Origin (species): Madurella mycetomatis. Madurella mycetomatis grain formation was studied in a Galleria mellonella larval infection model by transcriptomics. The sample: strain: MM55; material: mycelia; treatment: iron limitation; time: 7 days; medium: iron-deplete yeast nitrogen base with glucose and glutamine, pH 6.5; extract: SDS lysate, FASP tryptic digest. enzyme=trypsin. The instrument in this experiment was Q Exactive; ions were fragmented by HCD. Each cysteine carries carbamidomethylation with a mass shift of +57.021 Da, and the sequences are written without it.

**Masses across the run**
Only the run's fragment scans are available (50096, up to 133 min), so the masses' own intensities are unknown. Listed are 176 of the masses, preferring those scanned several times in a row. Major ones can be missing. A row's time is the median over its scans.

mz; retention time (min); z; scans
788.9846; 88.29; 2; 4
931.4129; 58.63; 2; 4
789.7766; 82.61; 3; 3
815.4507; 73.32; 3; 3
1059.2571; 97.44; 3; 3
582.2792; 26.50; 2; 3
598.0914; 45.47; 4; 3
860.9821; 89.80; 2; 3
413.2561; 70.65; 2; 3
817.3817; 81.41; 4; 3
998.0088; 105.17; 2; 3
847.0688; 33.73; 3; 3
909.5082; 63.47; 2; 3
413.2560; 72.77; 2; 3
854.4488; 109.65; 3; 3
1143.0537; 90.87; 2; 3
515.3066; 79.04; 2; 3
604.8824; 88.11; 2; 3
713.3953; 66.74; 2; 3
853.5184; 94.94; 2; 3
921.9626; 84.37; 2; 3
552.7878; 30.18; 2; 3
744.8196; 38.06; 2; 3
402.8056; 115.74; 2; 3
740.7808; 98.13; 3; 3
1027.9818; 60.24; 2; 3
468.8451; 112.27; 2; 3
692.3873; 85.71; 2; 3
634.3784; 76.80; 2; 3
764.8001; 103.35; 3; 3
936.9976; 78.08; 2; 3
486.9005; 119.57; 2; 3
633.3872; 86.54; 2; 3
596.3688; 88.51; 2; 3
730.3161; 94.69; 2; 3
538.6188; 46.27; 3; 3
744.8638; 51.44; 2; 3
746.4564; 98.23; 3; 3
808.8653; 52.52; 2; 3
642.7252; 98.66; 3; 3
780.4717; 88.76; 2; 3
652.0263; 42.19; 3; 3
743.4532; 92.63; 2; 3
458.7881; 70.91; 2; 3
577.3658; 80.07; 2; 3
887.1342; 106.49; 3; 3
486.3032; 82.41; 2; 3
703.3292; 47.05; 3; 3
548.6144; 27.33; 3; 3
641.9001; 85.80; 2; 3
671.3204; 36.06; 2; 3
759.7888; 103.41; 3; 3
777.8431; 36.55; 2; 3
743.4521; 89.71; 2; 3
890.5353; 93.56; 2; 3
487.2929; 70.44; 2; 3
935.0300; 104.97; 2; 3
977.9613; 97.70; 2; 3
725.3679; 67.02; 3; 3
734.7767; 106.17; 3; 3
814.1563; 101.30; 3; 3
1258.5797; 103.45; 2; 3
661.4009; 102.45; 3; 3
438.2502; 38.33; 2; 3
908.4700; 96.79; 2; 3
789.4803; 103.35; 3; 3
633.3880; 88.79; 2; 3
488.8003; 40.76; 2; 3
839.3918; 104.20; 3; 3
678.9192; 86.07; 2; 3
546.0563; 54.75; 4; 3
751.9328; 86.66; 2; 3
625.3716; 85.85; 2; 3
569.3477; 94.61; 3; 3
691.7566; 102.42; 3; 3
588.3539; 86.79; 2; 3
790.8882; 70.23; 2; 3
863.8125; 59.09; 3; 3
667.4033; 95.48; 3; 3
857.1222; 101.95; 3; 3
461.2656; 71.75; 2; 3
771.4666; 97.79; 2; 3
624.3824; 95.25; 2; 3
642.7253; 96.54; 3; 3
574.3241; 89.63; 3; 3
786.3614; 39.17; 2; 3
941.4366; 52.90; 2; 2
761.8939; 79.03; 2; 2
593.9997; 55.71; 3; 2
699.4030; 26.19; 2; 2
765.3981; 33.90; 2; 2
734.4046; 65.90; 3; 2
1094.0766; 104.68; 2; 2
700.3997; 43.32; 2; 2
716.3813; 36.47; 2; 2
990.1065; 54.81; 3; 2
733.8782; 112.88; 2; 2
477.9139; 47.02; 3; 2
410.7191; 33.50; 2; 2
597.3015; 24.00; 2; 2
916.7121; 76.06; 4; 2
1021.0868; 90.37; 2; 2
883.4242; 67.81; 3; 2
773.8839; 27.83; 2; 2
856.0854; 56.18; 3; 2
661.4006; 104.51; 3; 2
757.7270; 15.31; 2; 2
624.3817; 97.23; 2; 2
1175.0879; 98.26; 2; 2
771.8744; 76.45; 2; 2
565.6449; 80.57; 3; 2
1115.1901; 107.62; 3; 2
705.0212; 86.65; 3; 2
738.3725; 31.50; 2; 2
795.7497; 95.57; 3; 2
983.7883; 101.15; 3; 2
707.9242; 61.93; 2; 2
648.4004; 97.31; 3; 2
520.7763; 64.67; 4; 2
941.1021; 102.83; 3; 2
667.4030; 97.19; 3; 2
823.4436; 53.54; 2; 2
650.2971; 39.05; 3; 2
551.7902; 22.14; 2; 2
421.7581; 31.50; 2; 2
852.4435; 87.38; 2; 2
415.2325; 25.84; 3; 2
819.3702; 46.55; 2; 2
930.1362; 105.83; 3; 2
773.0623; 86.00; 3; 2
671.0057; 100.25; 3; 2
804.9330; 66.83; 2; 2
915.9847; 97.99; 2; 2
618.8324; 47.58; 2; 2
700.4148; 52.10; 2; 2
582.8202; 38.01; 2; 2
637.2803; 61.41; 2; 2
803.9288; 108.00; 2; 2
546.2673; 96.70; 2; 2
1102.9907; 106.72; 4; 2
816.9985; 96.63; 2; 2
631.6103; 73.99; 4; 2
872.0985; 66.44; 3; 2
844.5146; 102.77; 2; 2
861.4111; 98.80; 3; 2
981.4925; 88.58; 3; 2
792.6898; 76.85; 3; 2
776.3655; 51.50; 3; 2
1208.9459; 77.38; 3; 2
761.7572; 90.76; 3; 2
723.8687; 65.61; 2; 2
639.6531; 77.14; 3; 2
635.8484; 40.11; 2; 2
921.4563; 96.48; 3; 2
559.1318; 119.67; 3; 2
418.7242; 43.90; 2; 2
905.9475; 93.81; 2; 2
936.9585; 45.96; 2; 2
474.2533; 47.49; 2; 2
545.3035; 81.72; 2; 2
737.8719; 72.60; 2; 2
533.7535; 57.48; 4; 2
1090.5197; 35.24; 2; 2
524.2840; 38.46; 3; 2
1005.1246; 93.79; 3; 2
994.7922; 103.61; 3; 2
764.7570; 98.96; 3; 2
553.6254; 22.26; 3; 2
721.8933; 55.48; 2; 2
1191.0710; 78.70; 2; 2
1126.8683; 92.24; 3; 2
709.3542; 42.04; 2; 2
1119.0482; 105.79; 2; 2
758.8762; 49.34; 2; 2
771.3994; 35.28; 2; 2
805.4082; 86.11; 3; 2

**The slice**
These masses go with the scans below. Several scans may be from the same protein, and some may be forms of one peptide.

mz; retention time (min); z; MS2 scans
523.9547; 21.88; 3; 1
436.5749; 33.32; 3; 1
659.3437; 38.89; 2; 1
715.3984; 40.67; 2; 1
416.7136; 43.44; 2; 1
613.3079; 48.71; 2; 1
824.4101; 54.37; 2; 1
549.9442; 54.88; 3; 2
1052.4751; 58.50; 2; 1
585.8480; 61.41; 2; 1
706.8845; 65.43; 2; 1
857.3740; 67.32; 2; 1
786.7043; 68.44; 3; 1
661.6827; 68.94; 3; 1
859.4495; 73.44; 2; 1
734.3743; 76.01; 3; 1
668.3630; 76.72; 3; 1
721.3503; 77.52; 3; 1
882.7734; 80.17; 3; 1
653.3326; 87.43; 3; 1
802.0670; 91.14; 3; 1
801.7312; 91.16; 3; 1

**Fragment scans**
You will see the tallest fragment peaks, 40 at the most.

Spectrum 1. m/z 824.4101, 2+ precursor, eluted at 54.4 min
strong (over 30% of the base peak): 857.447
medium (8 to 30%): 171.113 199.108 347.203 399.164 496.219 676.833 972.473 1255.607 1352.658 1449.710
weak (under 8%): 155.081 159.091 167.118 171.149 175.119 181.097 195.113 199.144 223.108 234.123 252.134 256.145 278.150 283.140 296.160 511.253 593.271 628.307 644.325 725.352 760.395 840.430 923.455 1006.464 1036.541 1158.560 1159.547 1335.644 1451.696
Matches: {"TPPPPWDPANLDATR": 0.99}
Peak identities:
- 159.091: imm. W
- 167.118: internal PP-CO
- 171.113: a(2)+
- 175.119: y(1)+
- 181.097: b(2)-H2O+
- 195.113: internal PP
- 199.108: b(2)+
- 278.150: b(3)-H2O+
- 283.140: internal PAN
- 296.160: b(3)+
- 347.203: y(3)+
- 399.164: internal PWD
- 496.219: internal PPWD
- 511.253: internal PANLD
- 593.271: internal PPPWD
- 628.307: y(11)++
- 676.833: y(12)++
- 725.352: y(13)++
- 760.395: y(7)+
- 857.447: y(8)+
- 972.473: y(9)+
- 1158.560: y(10)+
- 1255.607: y(11)+
- 1335.644: y(12)-NH3+
- 1352.658: y(12)+
- 1449.710: y(13)+

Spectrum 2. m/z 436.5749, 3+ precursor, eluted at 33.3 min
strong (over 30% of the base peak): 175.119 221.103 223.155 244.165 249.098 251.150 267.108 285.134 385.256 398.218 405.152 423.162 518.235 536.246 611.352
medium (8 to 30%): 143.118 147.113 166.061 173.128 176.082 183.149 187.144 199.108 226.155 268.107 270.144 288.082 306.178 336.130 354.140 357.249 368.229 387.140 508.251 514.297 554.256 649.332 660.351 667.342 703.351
Matches: {"EHSSLLFHLPK": 0.99}
Peak identities:
- 147.113: y(1)+
- 226.155: y(2)-H2O+
- 244.165: y(2)+
- 249.098: b(2)-H2O+
- 267.108: b(2)+
- 336.130: b(3)-H2O+
- 354.140: b(3)+
- 357.249: y(3)+
- 398.218: internal LFH
- 423.162: b(4)-H2O+
- 536.246: b(5)-H2O+
- 554.256: b(5)+
- 649.332: b(6)-H2O+
- 667.342: b(6)+

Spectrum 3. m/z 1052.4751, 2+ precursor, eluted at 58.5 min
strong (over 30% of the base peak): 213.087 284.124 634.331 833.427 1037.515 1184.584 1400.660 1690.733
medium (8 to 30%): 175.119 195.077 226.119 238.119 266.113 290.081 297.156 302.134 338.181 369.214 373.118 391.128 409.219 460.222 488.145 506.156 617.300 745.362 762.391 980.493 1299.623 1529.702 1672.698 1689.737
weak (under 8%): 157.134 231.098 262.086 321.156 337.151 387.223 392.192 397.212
Matches: {"ETAICETDFGFAQPQAYR": 0.99}
Peak identities:
- 175.119: y(1)+
- 213.087: b(2)-H2O+
- 226.119: internal QP
- 231.098: b(2)+
- 262.086: internal CE-CO
- 284.124: b(3)-H2O+
- 290.081: internal CE
- 297.156: internal AQP
- 302.134: b(3)+
- 321.156: y(2)-NH3+
- 338.181: y(2)+
- 373.118: internal CET-H2O
- 391.128: internal CET
- 392.192: y(3)-NH3+
- 397.212: b(4)-H2O+
- 409.219: y(3)+
- 460.222: internal PQAY
- 506.156: internal CETD
- 617.300: y(5)-NH3+
- 634.331: y(5)+
- 745.362: y(6)-NH3+
- 762.391: y(6)+
- 833.427: y(7)+
- 980.493: y(8)+
- 1037.515: y(9)+
- 1184.584: y(10)+
- 1299.623: y(11)+
- 1400.660: y(12)+
- 1529.702: y(13)+
- 1672.698: y(14)-NH3+
- 1689.737: y(14)+
- 1690.733: y(14)+ iso1

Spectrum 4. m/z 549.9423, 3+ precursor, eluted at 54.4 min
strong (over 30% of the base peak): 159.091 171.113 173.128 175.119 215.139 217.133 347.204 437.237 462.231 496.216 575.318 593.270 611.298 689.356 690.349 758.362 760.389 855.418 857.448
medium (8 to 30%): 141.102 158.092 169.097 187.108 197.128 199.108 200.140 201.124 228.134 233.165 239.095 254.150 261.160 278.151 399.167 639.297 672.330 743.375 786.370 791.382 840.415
Same neutral mass as scan 1, at another charge and at about the same time. Shared peaks include scan 1's b(2)+, y(1)+, y(3)+, y(7)+ and y(8)+.
Matches: {"TPPPPWDPANLDATR": 0.99}
Peak identities:
- 141.102: internal PA-CO
- 158.092: y(1)-NH3+
- 159.091: imm. W
- 169.097: internal PA
- 171.113: a(2)+
- 175.119: y(1)+
- 199.108: b(2)+
- 200.140: internal NL-CO
- 228.134: internal NL
- 278.151: b(3)-H2O+
- 347.204: y(3)+
- 399.167: internal PWD
- 462.231: y(4)+
- 496.216: internal PPWD
- 575.318: y(5)+
- 593.270: internal PPPWD
- 672.330: y(6)-NH3+
- 689.356: y(6)+
- 743.375: y(7)-NH3+
- 760.389: y(7)+
- 791.382: b(7)+
- 840.415: y(8)-NH3+
- 857.448: y(8)+

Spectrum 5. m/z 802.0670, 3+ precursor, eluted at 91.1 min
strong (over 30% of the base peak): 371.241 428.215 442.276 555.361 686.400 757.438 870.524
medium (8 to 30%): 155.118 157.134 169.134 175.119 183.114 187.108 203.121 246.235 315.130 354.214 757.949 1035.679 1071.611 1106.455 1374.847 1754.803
Matches: {"VMTNSMNQEALDQALAMLAPVR via the M+1 peak": 0.90}
Peak identities:
- 175.119: y(1)+
- 203.121: a(2)+
- 315.130: internal DQA
- 354.214: y(3)-NH3+
- 371.241: y(3)+
- 428.215: internal ALDQ
- 442.276: y(4)+
- 555.361: y(5)+
- 686.400: y(6)+
- 757.438: y(7)+
- 870.524: y(8)+
- 1106.455: b(10)+

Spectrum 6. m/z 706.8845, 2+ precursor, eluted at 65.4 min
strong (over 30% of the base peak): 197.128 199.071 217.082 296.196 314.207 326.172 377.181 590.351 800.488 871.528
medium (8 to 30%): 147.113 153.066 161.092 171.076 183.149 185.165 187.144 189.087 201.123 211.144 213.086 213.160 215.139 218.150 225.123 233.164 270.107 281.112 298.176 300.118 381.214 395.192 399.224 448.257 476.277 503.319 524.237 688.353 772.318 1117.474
Matches: {"(-17.03)-QITSEAPLSTLAAK": 0.99}
Peak identities:
- 147.113: y(1)+
- 197.128: a(2)+
- 201.123: y(2)-NH3+
- 218.150: y(2)+
- 225.123: b(2)+
- 298.176: a(3)+
- 326.172: b(3)+
- 395.192: b(4)-H2O+
- 399.224: internal PLST
- 503.319: y(5)+
- 524.237: b(5)-H2O+
- 590.351: y(6)+
- 800.488: y(8)+
- 871.528: y(9)+

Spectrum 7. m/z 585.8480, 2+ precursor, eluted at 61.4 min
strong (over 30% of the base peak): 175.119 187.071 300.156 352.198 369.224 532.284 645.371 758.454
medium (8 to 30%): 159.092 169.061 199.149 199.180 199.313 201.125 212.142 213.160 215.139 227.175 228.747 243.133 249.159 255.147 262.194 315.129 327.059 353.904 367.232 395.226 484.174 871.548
Matches: {"EGLILIYPPR": 0.99}
Peak identities:
- 169.061: b(2)-H2O+
- 175.119: y(1)+
- 187.071: b(2)+
- 199.180: internal LI-CO
- 227.175: internal LI
- 255.147: y(2)-NH3+
- 300.156: b(3)+
- 352.198: y(3)-NH3+
- 369.224: y(3)+
- 395.226: b(4)-H2O+
- 532.284: y(4)+
- 645.371: y(5)+
- 758.454: y(6)+

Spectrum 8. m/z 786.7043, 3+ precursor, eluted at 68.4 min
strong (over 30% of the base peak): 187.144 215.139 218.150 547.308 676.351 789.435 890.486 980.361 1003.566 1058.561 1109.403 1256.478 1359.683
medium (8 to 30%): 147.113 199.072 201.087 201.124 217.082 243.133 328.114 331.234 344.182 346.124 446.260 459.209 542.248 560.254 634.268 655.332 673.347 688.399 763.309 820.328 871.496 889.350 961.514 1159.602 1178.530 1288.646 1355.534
Matches: {"KSESSDEGCEFVLTIETDIAK": 0.99}
Peak identities:
- 147.113: y(1)+
- 199.072: internal SE-H2O
- 201.124: y(2)-NH3+
- 217.082: internal SE
- 218.150: y(2)+
- 243.133: internal IE
- 328.114: internal ETD-H2O
- 331.234: y(3)+
- 344.182: internal TIE
- 346.124: internal ETD
- 446.260: y(4)+
- 459.209: internal IETD
- 547.308: y(5)+
- 634.268: b(6)+
- 676.351: y(6)+
- 763.309: b(7)+
- 789.435: y(7)+
- 820.328: b(8)+
- 890.486: y(8)+
- 980.361: b(9)+
- 1003.566: y(9)+
- 1109.403: b(10)+
- 1256.478: b(11)+
- 1355.534: b(12)+
Probable second peptide in the scan: TIAETPSWAESLLR (2+), giving b(2)+ 215.139, y(6)+ 688.399, y(8)+ 961.514, y(9)+ 1058.561, y(10)+ 1159.602, y(11)+ 1288.646, y(12)+ 1359.683

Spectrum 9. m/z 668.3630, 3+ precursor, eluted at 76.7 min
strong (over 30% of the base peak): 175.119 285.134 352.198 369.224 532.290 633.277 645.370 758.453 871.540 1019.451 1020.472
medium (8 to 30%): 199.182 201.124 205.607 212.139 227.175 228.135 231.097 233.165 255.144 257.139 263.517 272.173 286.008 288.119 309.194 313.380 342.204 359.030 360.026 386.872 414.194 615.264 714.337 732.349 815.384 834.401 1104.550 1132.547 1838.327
Against scan 7, the neutral mass is about 832.39 Da heavier. Shared peaks include that scan's y(1)+, y(3)+, y(4)+, y(5)+ and y(6)+. Shifted by that mass: scan 7's b(2)+ to 1019.451 (b(9)+ here), b(3)+ to 1132.547 (b(10)+ here).
Matches: {"HFFNSVTEGLILIYPPR": 0.99}
Peak identities:
- 175.119: y(1)+
- 199.182: internal LI-CO
- 201.124: internal VT
- 227.175: internal LI
- 231.097: internal TE
- 255.144: y(2)-NH3+
- 257.139: a(2)+
- 272.173: y(2)+
- 285.134: b(2)+
- 288.119: internal TEG
- 352.198: y(3)-NH3+
- 369.224: y(3)+
- 414.194: b(3)-H2O+
- 532.290: y(4)+
- 615.264: b(5)-H2O+
- 633.277: b(5)+
- 645.370: y(5)+
- 714.337: b(6)-H2O+
- 732.349: b(6)+
- 758.453: y(6)+
- 815.384: b(7)-H2O+
- 871.540: y(7)+
- 1019.451: b(9)+
- 1104.550: a(10)+
- 1132.547: b(10)+

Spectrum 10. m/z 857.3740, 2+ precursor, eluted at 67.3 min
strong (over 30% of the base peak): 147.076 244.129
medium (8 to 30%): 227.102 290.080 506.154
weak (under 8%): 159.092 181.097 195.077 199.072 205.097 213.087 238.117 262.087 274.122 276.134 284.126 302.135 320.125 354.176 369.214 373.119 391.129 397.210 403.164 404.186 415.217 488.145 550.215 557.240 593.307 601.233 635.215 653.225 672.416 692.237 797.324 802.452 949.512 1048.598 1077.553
Matches: {"ETAICETDFGFAQPQ": 0.90}
Peak identities:
- 147.076: y(1)+
- 205.097: internal FG
- 213.087: b(2)-H2O+
- 227.102: y(2)-NH3+
- 244.129: y(2)+
- 262.087: internal CE-CO
- 274.122: internal IC
- 276.134: internal GFA
- 284.126: b(3)-H2O+
- 290.080: internal CE
- 302.135: b(3)+
- 320.125: internal DFG
- 354.176: y(3)-H2O+
- 373.119: internal CET-H2O
- 391.129: internal CET
- 397.210: b(4)-H2O+
- 403.164: internal ICE
- 415.217: b(4)+
- 506.154: internal CETD
- 557.240: b(5)-H2O+

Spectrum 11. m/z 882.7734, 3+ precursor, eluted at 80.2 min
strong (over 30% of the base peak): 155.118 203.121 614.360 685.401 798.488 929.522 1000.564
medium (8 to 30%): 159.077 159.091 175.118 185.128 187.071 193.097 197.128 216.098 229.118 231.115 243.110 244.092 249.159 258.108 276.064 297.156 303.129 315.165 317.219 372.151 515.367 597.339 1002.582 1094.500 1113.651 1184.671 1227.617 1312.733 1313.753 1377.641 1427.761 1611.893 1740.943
Matches: {"VMTNSMNQEALDQALAMLAPVRDK": 0.99}
Peak identities:
- 185.128: internal AL
- 197.128: internal PV
- 203.121: a(2)+
- 216.098: internal TN
- 229.118: internal LD
- 231.115: b(2)+
- 243.110: internal NQ
- 244.092: internal DQ
- 258.108: internal QE
- 303.129: internal TNS
- 372.151: internal NQE
- 597.339: y(5)-NH3+
- 614.360: y(5)+
- 685.401: y(6)+
- 798.488: y(7)+
- 929.522: y(8)+
- 1000.564: y(9)+
- 1113.651: y(10)+
- 1184.671: y(11)+
- 1312.733: y(12)+
- 1427.761: y(13)+
- 1611.893: y(15)+
- 1740.943: y(16)+

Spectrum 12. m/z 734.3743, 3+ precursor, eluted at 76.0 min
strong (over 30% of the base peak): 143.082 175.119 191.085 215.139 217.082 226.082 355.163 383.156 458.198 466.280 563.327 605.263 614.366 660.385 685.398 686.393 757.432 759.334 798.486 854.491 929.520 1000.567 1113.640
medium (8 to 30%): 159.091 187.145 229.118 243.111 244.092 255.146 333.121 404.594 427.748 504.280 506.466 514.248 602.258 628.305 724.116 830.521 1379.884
Against scan 11, the neutral mass is about 445.20 Da lighter. The peaks in common include that scan's y(5)+, y(6)+, y(7)+, y(8)+, y(9)+ and y(10)+.
Matches: {"SMNQEALDQALAMLAPVRDK": 0.90}
Peak identities:
- 191.085: a(2)+
- 333.121: b(3)+
- 614.366: y(5)+
- 685.398: y(6)+
- 798.486: y(7)+
- 929.520: y(8)+
- 1000.567: y(9)+
- 1113.640: y(10)+

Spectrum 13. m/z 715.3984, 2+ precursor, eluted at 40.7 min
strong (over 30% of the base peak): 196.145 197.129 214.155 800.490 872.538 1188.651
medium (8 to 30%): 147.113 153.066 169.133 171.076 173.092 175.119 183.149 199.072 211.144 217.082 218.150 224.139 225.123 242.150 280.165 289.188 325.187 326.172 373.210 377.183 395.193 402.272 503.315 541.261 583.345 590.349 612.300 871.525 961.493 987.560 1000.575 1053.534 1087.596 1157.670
Compared with scan 6, this peptide measures about 17.03 Da heavier. Recurring here: that scan's y(1)+, y(2)+, y(5)+, y(6)+, y(8)+ and y(9)+. Shifted by that mass: that scan's b(2)+ to 242.150.
Matches: {"QITSEAPLSTLAAK": 0.99}
Peak identities:
- 147.113: y(1)+
- 183.149: internal PL-CO
- 199.072: internal SE-H2O
- 211.144: internal PL
- 214.155: a(2)+
- 217.082: internal SE
- 218.150: y(2)+
- 224.139: b(2)-H2O+
- 225.123: b(2)-NH3+
- 242.150: b(2)+
- 289.188: y(3)+
- 325.187: b(3)-H2O+
- 326.172: b(3)-NH3+
- 373.210: internal STLA
- 402.272: y(4)+
- 503.315: y(5)+
- 541.261: b(5)-H2O+
- 583.345: internal PLSTLA
- 590.349: y(6)+
- 612.300: b(6)-H2O+
- 800.490: y(8)+
- 871.525: y(9)+
- 1000.575: y(10)+
- 1087.596: y(11)+
- 1188.651: y(12)+

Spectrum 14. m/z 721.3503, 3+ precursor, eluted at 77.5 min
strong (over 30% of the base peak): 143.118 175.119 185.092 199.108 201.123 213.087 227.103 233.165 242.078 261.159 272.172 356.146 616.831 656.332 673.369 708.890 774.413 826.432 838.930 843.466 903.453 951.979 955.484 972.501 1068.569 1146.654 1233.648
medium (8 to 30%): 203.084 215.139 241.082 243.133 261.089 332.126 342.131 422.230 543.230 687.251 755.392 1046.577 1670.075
Matches: {"GSDPEEMALFLEAVNMRPR": 0.99}
Peak identities:
- 175.119: y(1)+
- 185.092: internal DP-CO
- 199.108: internal PE-CO
- 203.084: internal MA
- 213.087: internal DP
- 215.139: internal LE-CO
- 227.103: internal PE
- 233.165: internal LF-CO
- 242.078: b(3)-H2O+
- 243.133: internal LE
- 261.089: internal EM
- 261.159: internal LF
- 272.172: y(2)+
- 332.126: internal EMA
- 342.131: internal DPE
- 356.146: internal PEE
- 422.230: y(7)++
- 616.831: y(10)++
- 656.332: y(5)-NH3+
- 708.890: y(12)++
- 755.392: y(6)-NH3+
- 774.413: y(13)++
- 826.432: y(7)-NH3+
- 838.930: y(14)++
- 843.466: y(7)+
- 903.453: y(15)++
- 951.979: y(16)++
- 955.484: y(8)-NH3+
- 972.501: y(8)+
- 1068.569: y(9)-NH3+

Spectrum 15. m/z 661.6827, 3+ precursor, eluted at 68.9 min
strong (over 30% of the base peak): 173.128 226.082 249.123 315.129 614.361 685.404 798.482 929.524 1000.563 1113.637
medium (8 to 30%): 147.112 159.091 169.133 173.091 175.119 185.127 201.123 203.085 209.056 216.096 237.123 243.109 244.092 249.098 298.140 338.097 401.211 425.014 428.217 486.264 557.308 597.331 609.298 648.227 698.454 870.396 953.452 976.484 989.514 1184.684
Compared with scan 12, the neutral mass is about 218.07 Da lighter. The peaks in common include scan 12's y(5)+, y(6)+, y(7)+, y(8)+, y(9)+ and y(10)+.
Matches: {"NQEALDQALAMLAPVRDK": 0.99}
Peak identities:
- 147.112: y(1)+
- 185.127: internal AL
- 203.085: internal AM
- 216.096: internal DQ-CO
- 226.082: b(2)-NH3+
- 243.109: b(2)+
- 244.092: internal DQ
- 315.129: internal DQA
- 401.211: y(3)-NH3+
- 428.217: internal ALDQ
- 597.331: y(5)-NH3+
- 614.361: y(5)+
- 685.404: y(6)+
- 798.482: y(7)+
- 870.396: b(8)+
- 929.524: y(8)+
- 1000.563: y(9)+
- 1113.637: y(10)+
- 1184.684: y(11)+

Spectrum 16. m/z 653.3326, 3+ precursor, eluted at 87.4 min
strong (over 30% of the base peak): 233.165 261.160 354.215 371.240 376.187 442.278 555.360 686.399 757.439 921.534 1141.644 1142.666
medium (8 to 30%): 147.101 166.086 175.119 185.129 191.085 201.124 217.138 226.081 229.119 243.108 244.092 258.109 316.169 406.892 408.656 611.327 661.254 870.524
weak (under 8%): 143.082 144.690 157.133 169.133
Against scan 12, the neutral mass is about 243.13 Da lighter. Moved by the same mass: that scan's y(5)+ to 371.240 (y(3)+ here), y(6)+ to 442.278 (y(4)+ here), y(7)+ to 555.360 (y(5)+ here), y(8)+ to 686.399 (y(6)+ here), y(9)+ to 757.439 (y(7)+ here).
Matches: {"SMNQEALDQALAMLAPVR": 0.90}
Peak identities:
- 157.133: internal AL-CO
- 175.119: y(1)+
- 185.129: internal AL
- 191.085: a(2)+
- 201.124: internal LD-CO
- 229.119: internal LD
- 243.108: internal NQ
- 244.092: internal DQ
- 258.109: internal QE
- 316.169: internal LAM
- 354.215: y(3)-NH3+
- 371.240: y(3)+
- 442.278: y(4)+
- 555.360: y(5)+
- 661.254: b(6)+
- 686.399: y(6)+
- 757.439: y(7)+
- 870.524: y(8)+

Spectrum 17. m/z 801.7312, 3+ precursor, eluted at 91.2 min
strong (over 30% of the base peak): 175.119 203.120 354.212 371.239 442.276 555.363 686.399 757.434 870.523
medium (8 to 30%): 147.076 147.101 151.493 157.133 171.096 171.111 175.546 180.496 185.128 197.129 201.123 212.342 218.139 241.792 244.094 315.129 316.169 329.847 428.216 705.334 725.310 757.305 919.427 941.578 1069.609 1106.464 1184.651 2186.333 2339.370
Compared with scan 11, the neutral mass is about 243.13 Da lighter. Shifted by that mass: scan 11's y(5)+ to 371.239 (y(3)+ here), y(6)+ to 442.276 (y(4)+ here), y(7)+ to 555.363 (y(5)+ here), y(8)+ to 686.399 (y(6)+ here), y(9)+ to 757.434 (y(7)+ here).
Matches: {"VMTNSMNQEALDQALAMLAPVR": 0.99}
Peak identities:
- 157.133: internal AL-CO
- 175.119: y(1)+
- 185.128: internal AL
- 197.129: internal PV
- 203.120: a(2)+
- 244.094: internal DQ
- 315.129: internal DQA
- 316.169: internal LAM
- 354.212: y(3)-NH3+
- 371.239: y(3)+
- 428.216: internal ALDQ
- 442.276: y(4)+
- 555.363: y(5)+
- 686.399: y(6)+
- 757.434: y(7)+
- 870.523: y(8)+
- 941.578: y(9)+
- 1069.609: y(10)+
- 1106.464: b(10)+
- 1184.651: y(11)+

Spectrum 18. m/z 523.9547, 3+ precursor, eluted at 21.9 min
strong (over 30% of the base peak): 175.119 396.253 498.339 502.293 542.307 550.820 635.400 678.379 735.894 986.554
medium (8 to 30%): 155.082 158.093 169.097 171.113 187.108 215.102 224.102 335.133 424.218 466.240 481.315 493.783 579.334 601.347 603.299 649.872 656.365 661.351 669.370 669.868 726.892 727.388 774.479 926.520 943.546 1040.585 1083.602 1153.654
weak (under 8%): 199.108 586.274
Matches: {"VDGPTPPDRHPLLR": 0.99}
Peak identities:
- 155.082: internal GP
- 158.093: y(1)-NH3+
- 171.113: internal PT-CO
- 175.119: y(1)+
- 187.108: a(2)+
- 199.108: internal PT
- 215.102: b(2)+
- 396.253: y(6)++
- 466.240: internal PPDR
- 481.315: y(4)-NH3+
- 493.783: y(8)-NH3++
- 498.339: y(4)+
- 502.293: y(8)++
- 542.307: y(9)-NH3++
- 550.820: y(9)++
- 601.347: y(10)++
- 603.299: internal PPDRH
- 635.400: y(5)+
- 649.872: y(11)++
- 669.370: y(12)-H2O++
- 669.868: y(12)-NH3++
- 678.379: y(12)++
- 726.892: y(13)-H2O++
- 727.388: y(13)-H2O++ iso1
- 735.894: y(13)++
- 774.479: y(6)-NH3+
- 986.554: y(8)-NH3+
- 1083.602: y(9)-NH3+

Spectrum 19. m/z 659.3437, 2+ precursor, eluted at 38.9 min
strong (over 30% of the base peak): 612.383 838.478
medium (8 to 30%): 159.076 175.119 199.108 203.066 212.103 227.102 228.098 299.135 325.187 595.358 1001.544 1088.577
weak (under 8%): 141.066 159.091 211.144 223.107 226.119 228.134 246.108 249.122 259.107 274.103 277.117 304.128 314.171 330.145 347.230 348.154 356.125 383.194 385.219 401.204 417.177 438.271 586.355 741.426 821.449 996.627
Matches: {"ASASYPEPLNIR": 0.99}
Peak identities:
- 141.066: b(2)-H2O+
- 159.076: b(2)+
- 175.119: y(1)+
- 199.108: internal PE-CO
- 211.144: internal PL
- 212.103: b(3)-H2O+
- 227.102: internal PE
- 228.098: internal SAS-H2O
- 228.134: internal LN
- 246.108: internal SAS
- 299.135: b(4)-H2O+
- 325.187: internal PLN
- 330.145: internal SYP-H2O
- 348.154: internal SYP
- 385.219: y(3)-NH3+
- 438.271: internal PLNI
- 595.358: y(5)-NH3+
- 612.383: y(5)+
- 741.426: y(6)+
- 821.449: y(7)-NH3+
- 838.478: y(7)+
- 1001.544: y(8)+
- 1088.577: y(9)+

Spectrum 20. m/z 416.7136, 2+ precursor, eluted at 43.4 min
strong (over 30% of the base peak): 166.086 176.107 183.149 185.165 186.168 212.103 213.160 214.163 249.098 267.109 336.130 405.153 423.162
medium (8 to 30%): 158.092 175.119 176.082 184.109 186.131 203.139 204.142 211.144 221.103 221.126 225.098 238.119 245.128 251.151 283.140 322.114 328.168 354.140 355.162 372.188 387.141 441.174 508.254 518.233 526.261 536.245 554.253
Against scan 2, the neutral mass is about 475.29 Da lighter. Recurring here: scan 2's b(2)+, b(3)+ and b(5)+.
Matches: {"EHSSLLF": 0.95}
Peak identities:
- 166.086: y(1)+
- 249.098: b(2)-H2O+
- 267.109: b(2)+
- 336.130: b(3)-H2O+
- 354.140: b(3)+
- 423.162: b(4)-H2O+
- 441.174: b(4)+
- 526.261: a(5)+
- 536.245: b(5)-H2O+
- 554.253: b(5)+

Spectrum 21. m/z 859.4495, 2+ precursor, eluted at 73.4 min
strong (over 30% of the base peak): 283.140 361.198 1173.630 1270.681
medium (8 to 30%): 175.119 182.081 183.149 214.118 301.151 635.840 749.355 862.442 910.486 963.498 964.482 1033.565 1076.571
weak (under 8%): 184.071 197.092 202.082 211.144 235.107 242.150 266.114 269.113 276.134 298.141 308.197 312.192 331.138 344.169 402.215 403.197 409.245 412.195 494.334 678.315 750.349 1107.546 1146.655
Matches: {"VNSFPPLTIATTDWR": 0.99}
Peak identities:
- 175.119: y(1)+
- 183.149: internal PL-CO
- 184.071: internal NS-H2O
- 197.092: b(2)-NH3+
- 202.082: internal NS
- 211.144: internal PL
- 214.118: b(2)+
- 235.107: internal SF
- 283.140: b(3)-H2O+
- 301.151: b(3)+
- 308.197: internal PPL
- 312.192: internal PLT
- 344.169: y(2)-NH3+
- 361.198: y(2)+
- 409.245: internal PPLT
- 635.840: y(11)++
- 678.315: y(5)+
- 749.355: y(6)+
- 862.442: y(7)+
- 963.498: y(8)+
- 1076.571: y(9)+
- 1173.630: y(10)+
- 1270.681: y(11)+

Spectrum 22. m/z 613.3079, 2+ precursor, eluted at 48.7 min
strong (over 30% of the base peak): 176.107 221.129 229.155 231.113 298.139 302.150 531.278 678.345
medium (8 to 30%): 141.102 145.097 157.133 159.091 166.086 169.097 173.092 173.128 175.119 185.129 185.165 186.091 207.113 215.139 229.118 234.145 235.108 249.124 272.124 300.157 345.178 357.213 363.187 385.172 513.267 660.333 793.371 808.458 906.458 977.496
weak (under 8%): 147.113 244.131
Matches: {"FTALDFPAESK": 0.99}
Peak identities:
- 141.102: internal PA-CO
- 145.097: internal TA-CO
- 147.113: y(1)+
- 157.133: internal AL-CO
- 169.097: internal PA
- 173.092: internal TA
- 185.129: internal AL
- 221.129: a(2)+
- 229.118: internal LD
- 231.113: b(2)-H2O+
- 234.145: y(2)+
- 249.124: b(2)+
- 298.139: internal PAE
- 300.157: internal ALD
- 302.150: b(3)-H2O+
- 345.178: y(3)-H2O+
- 363.187: y(3)+
- 385.172: internal PAES
- 513.267: y(5)-H2O+
- 531.278: y(5)+
- 660.333: y(6)-H2O+
- 678.345: y(6)+
- 793.371: y(7)+
- 906.458: y(8)+
- 977.496: y(9)+

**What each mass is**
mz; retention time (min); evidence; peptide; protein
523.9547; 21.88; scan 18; VDGPTPPDRHPLLR; Omega-hydroxypalmitate O-feruloyl transferase (A0A175VTY6)
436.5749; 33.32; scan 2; EHSSLLFHLPK; Omega-hydroxypalmitate O-feruloyl transferase (A0A175VTY6)
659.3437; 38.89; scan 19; ASASYPEPLNIR; Omega-hydroxypalmitate O-feruloyl transferase (A0A175VTY6)
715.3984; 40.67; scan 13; QITSEAPLSTLAAK; Omega-hydroxypalmitate O-feruloyl transferase (A0A175VTY6)
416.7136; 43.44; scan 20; EHSSLLF; Omega-hydroxypalmitate O-feruloyl transferase (A0A175VTY6)
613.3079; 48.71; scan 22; FTALDFPAESK; Omega-hydroxypalmitate O-feruloyl transferase (A0A175VTY6)
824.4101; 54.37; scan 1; TPPPPWDPANLDATR; Omega-hydroxypalmitate O-feruloyl transferase (A0A175VTY6)
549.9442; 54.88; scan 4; TPPPPWDPANLDATR; Omega-hydroxypalmitate O-feruloyl transferase (A0A175VTY6)
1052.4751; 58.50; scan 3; ETAICETDFGFAQPQAYR; Omega-hydroxypalmitate O-feruloyl transferase (A0A175VTY6)
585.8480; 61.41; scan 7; EGLILIYPPR; Omega-hydroxypalmitate O-feruloyl transferase (A0A175VTY6)
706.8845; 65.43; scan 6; (-17.03)-QITSEAPLSTLAAK; Omega-hydroxypalmitate O-feruloyl transferase (A0A175VTY6)
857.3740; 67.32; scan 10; ETAICETDFGFAQPQ; Omega-hydroxypalmitate O-feruloyl transferase (A0A175VTY6)
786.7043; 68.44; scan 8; KSESSDEGCEFVLTIETDIAK; Omega-hydroxypalmitate O-feruloyl transferase (A0A175VTY6)
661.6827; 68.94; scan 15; NQEALDQALAMLAPVRDK; Omega-hydroxypalmitate O-feruloyl transferase (A0A175VTY6)
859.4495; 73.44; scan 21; VNSFPPLTIATTDWR; Omega-hydroxypalmitate O-feruloyl transferase (A0A175VTY6)
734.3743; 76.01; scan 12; SMNQEALDQALAMLAPVRDK; Omega-hydroxypalmitate O-feruloyl transferase (A0A175VTY6)
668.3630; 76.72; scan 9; HFFNSVTEGLILIYPPR; Omega-hydroxypalmitate O-feruloyl transferase (A0A175VTY6)
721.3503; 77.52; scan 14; GSDPEEMALFLEAVNMRPR; Omega-hydroxypalmitate O-feruloyl transferase (A0A175VTY6)
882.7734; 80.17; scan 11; VMTNSMNQEALDQALAMLAPVRDK; Omega-hydroxypalmitate O-feruloyl transferase (A0A175VTY6)
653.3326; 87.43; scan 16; SMNQEALDQALAMLAPVR; Omega-hydroxypalmitate O-feruloyl transferase (A0A175VTY6)
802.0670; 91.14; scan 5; VMTNSMNQEALDQALAMLAPVR via the M+1 peak; Omega-hydroxypalmitate O-feruloyl transferase (A0A175VTY6)
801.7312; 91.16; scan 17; VMTNSMNQEALDQALAMLAPVR; Omega-hydroxypalmitate O-feruloyl transferase (A0A175VTY6)

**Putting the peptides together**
- Scans 1, 2, 3, 4, 5, 6, 7, 8, 9, 10, 11, 12, 13, 14, 15, 16, 17, 18, 19, 20, 21 and 22: 19 peptides of Omega-hydroxypalmitate O-feruloyl transferase (MMYC01_204046, A0A175VTY6). These scans cover residues 196-246, 289-307, 325-350, 353-376 and 383-453 of its 472 residues.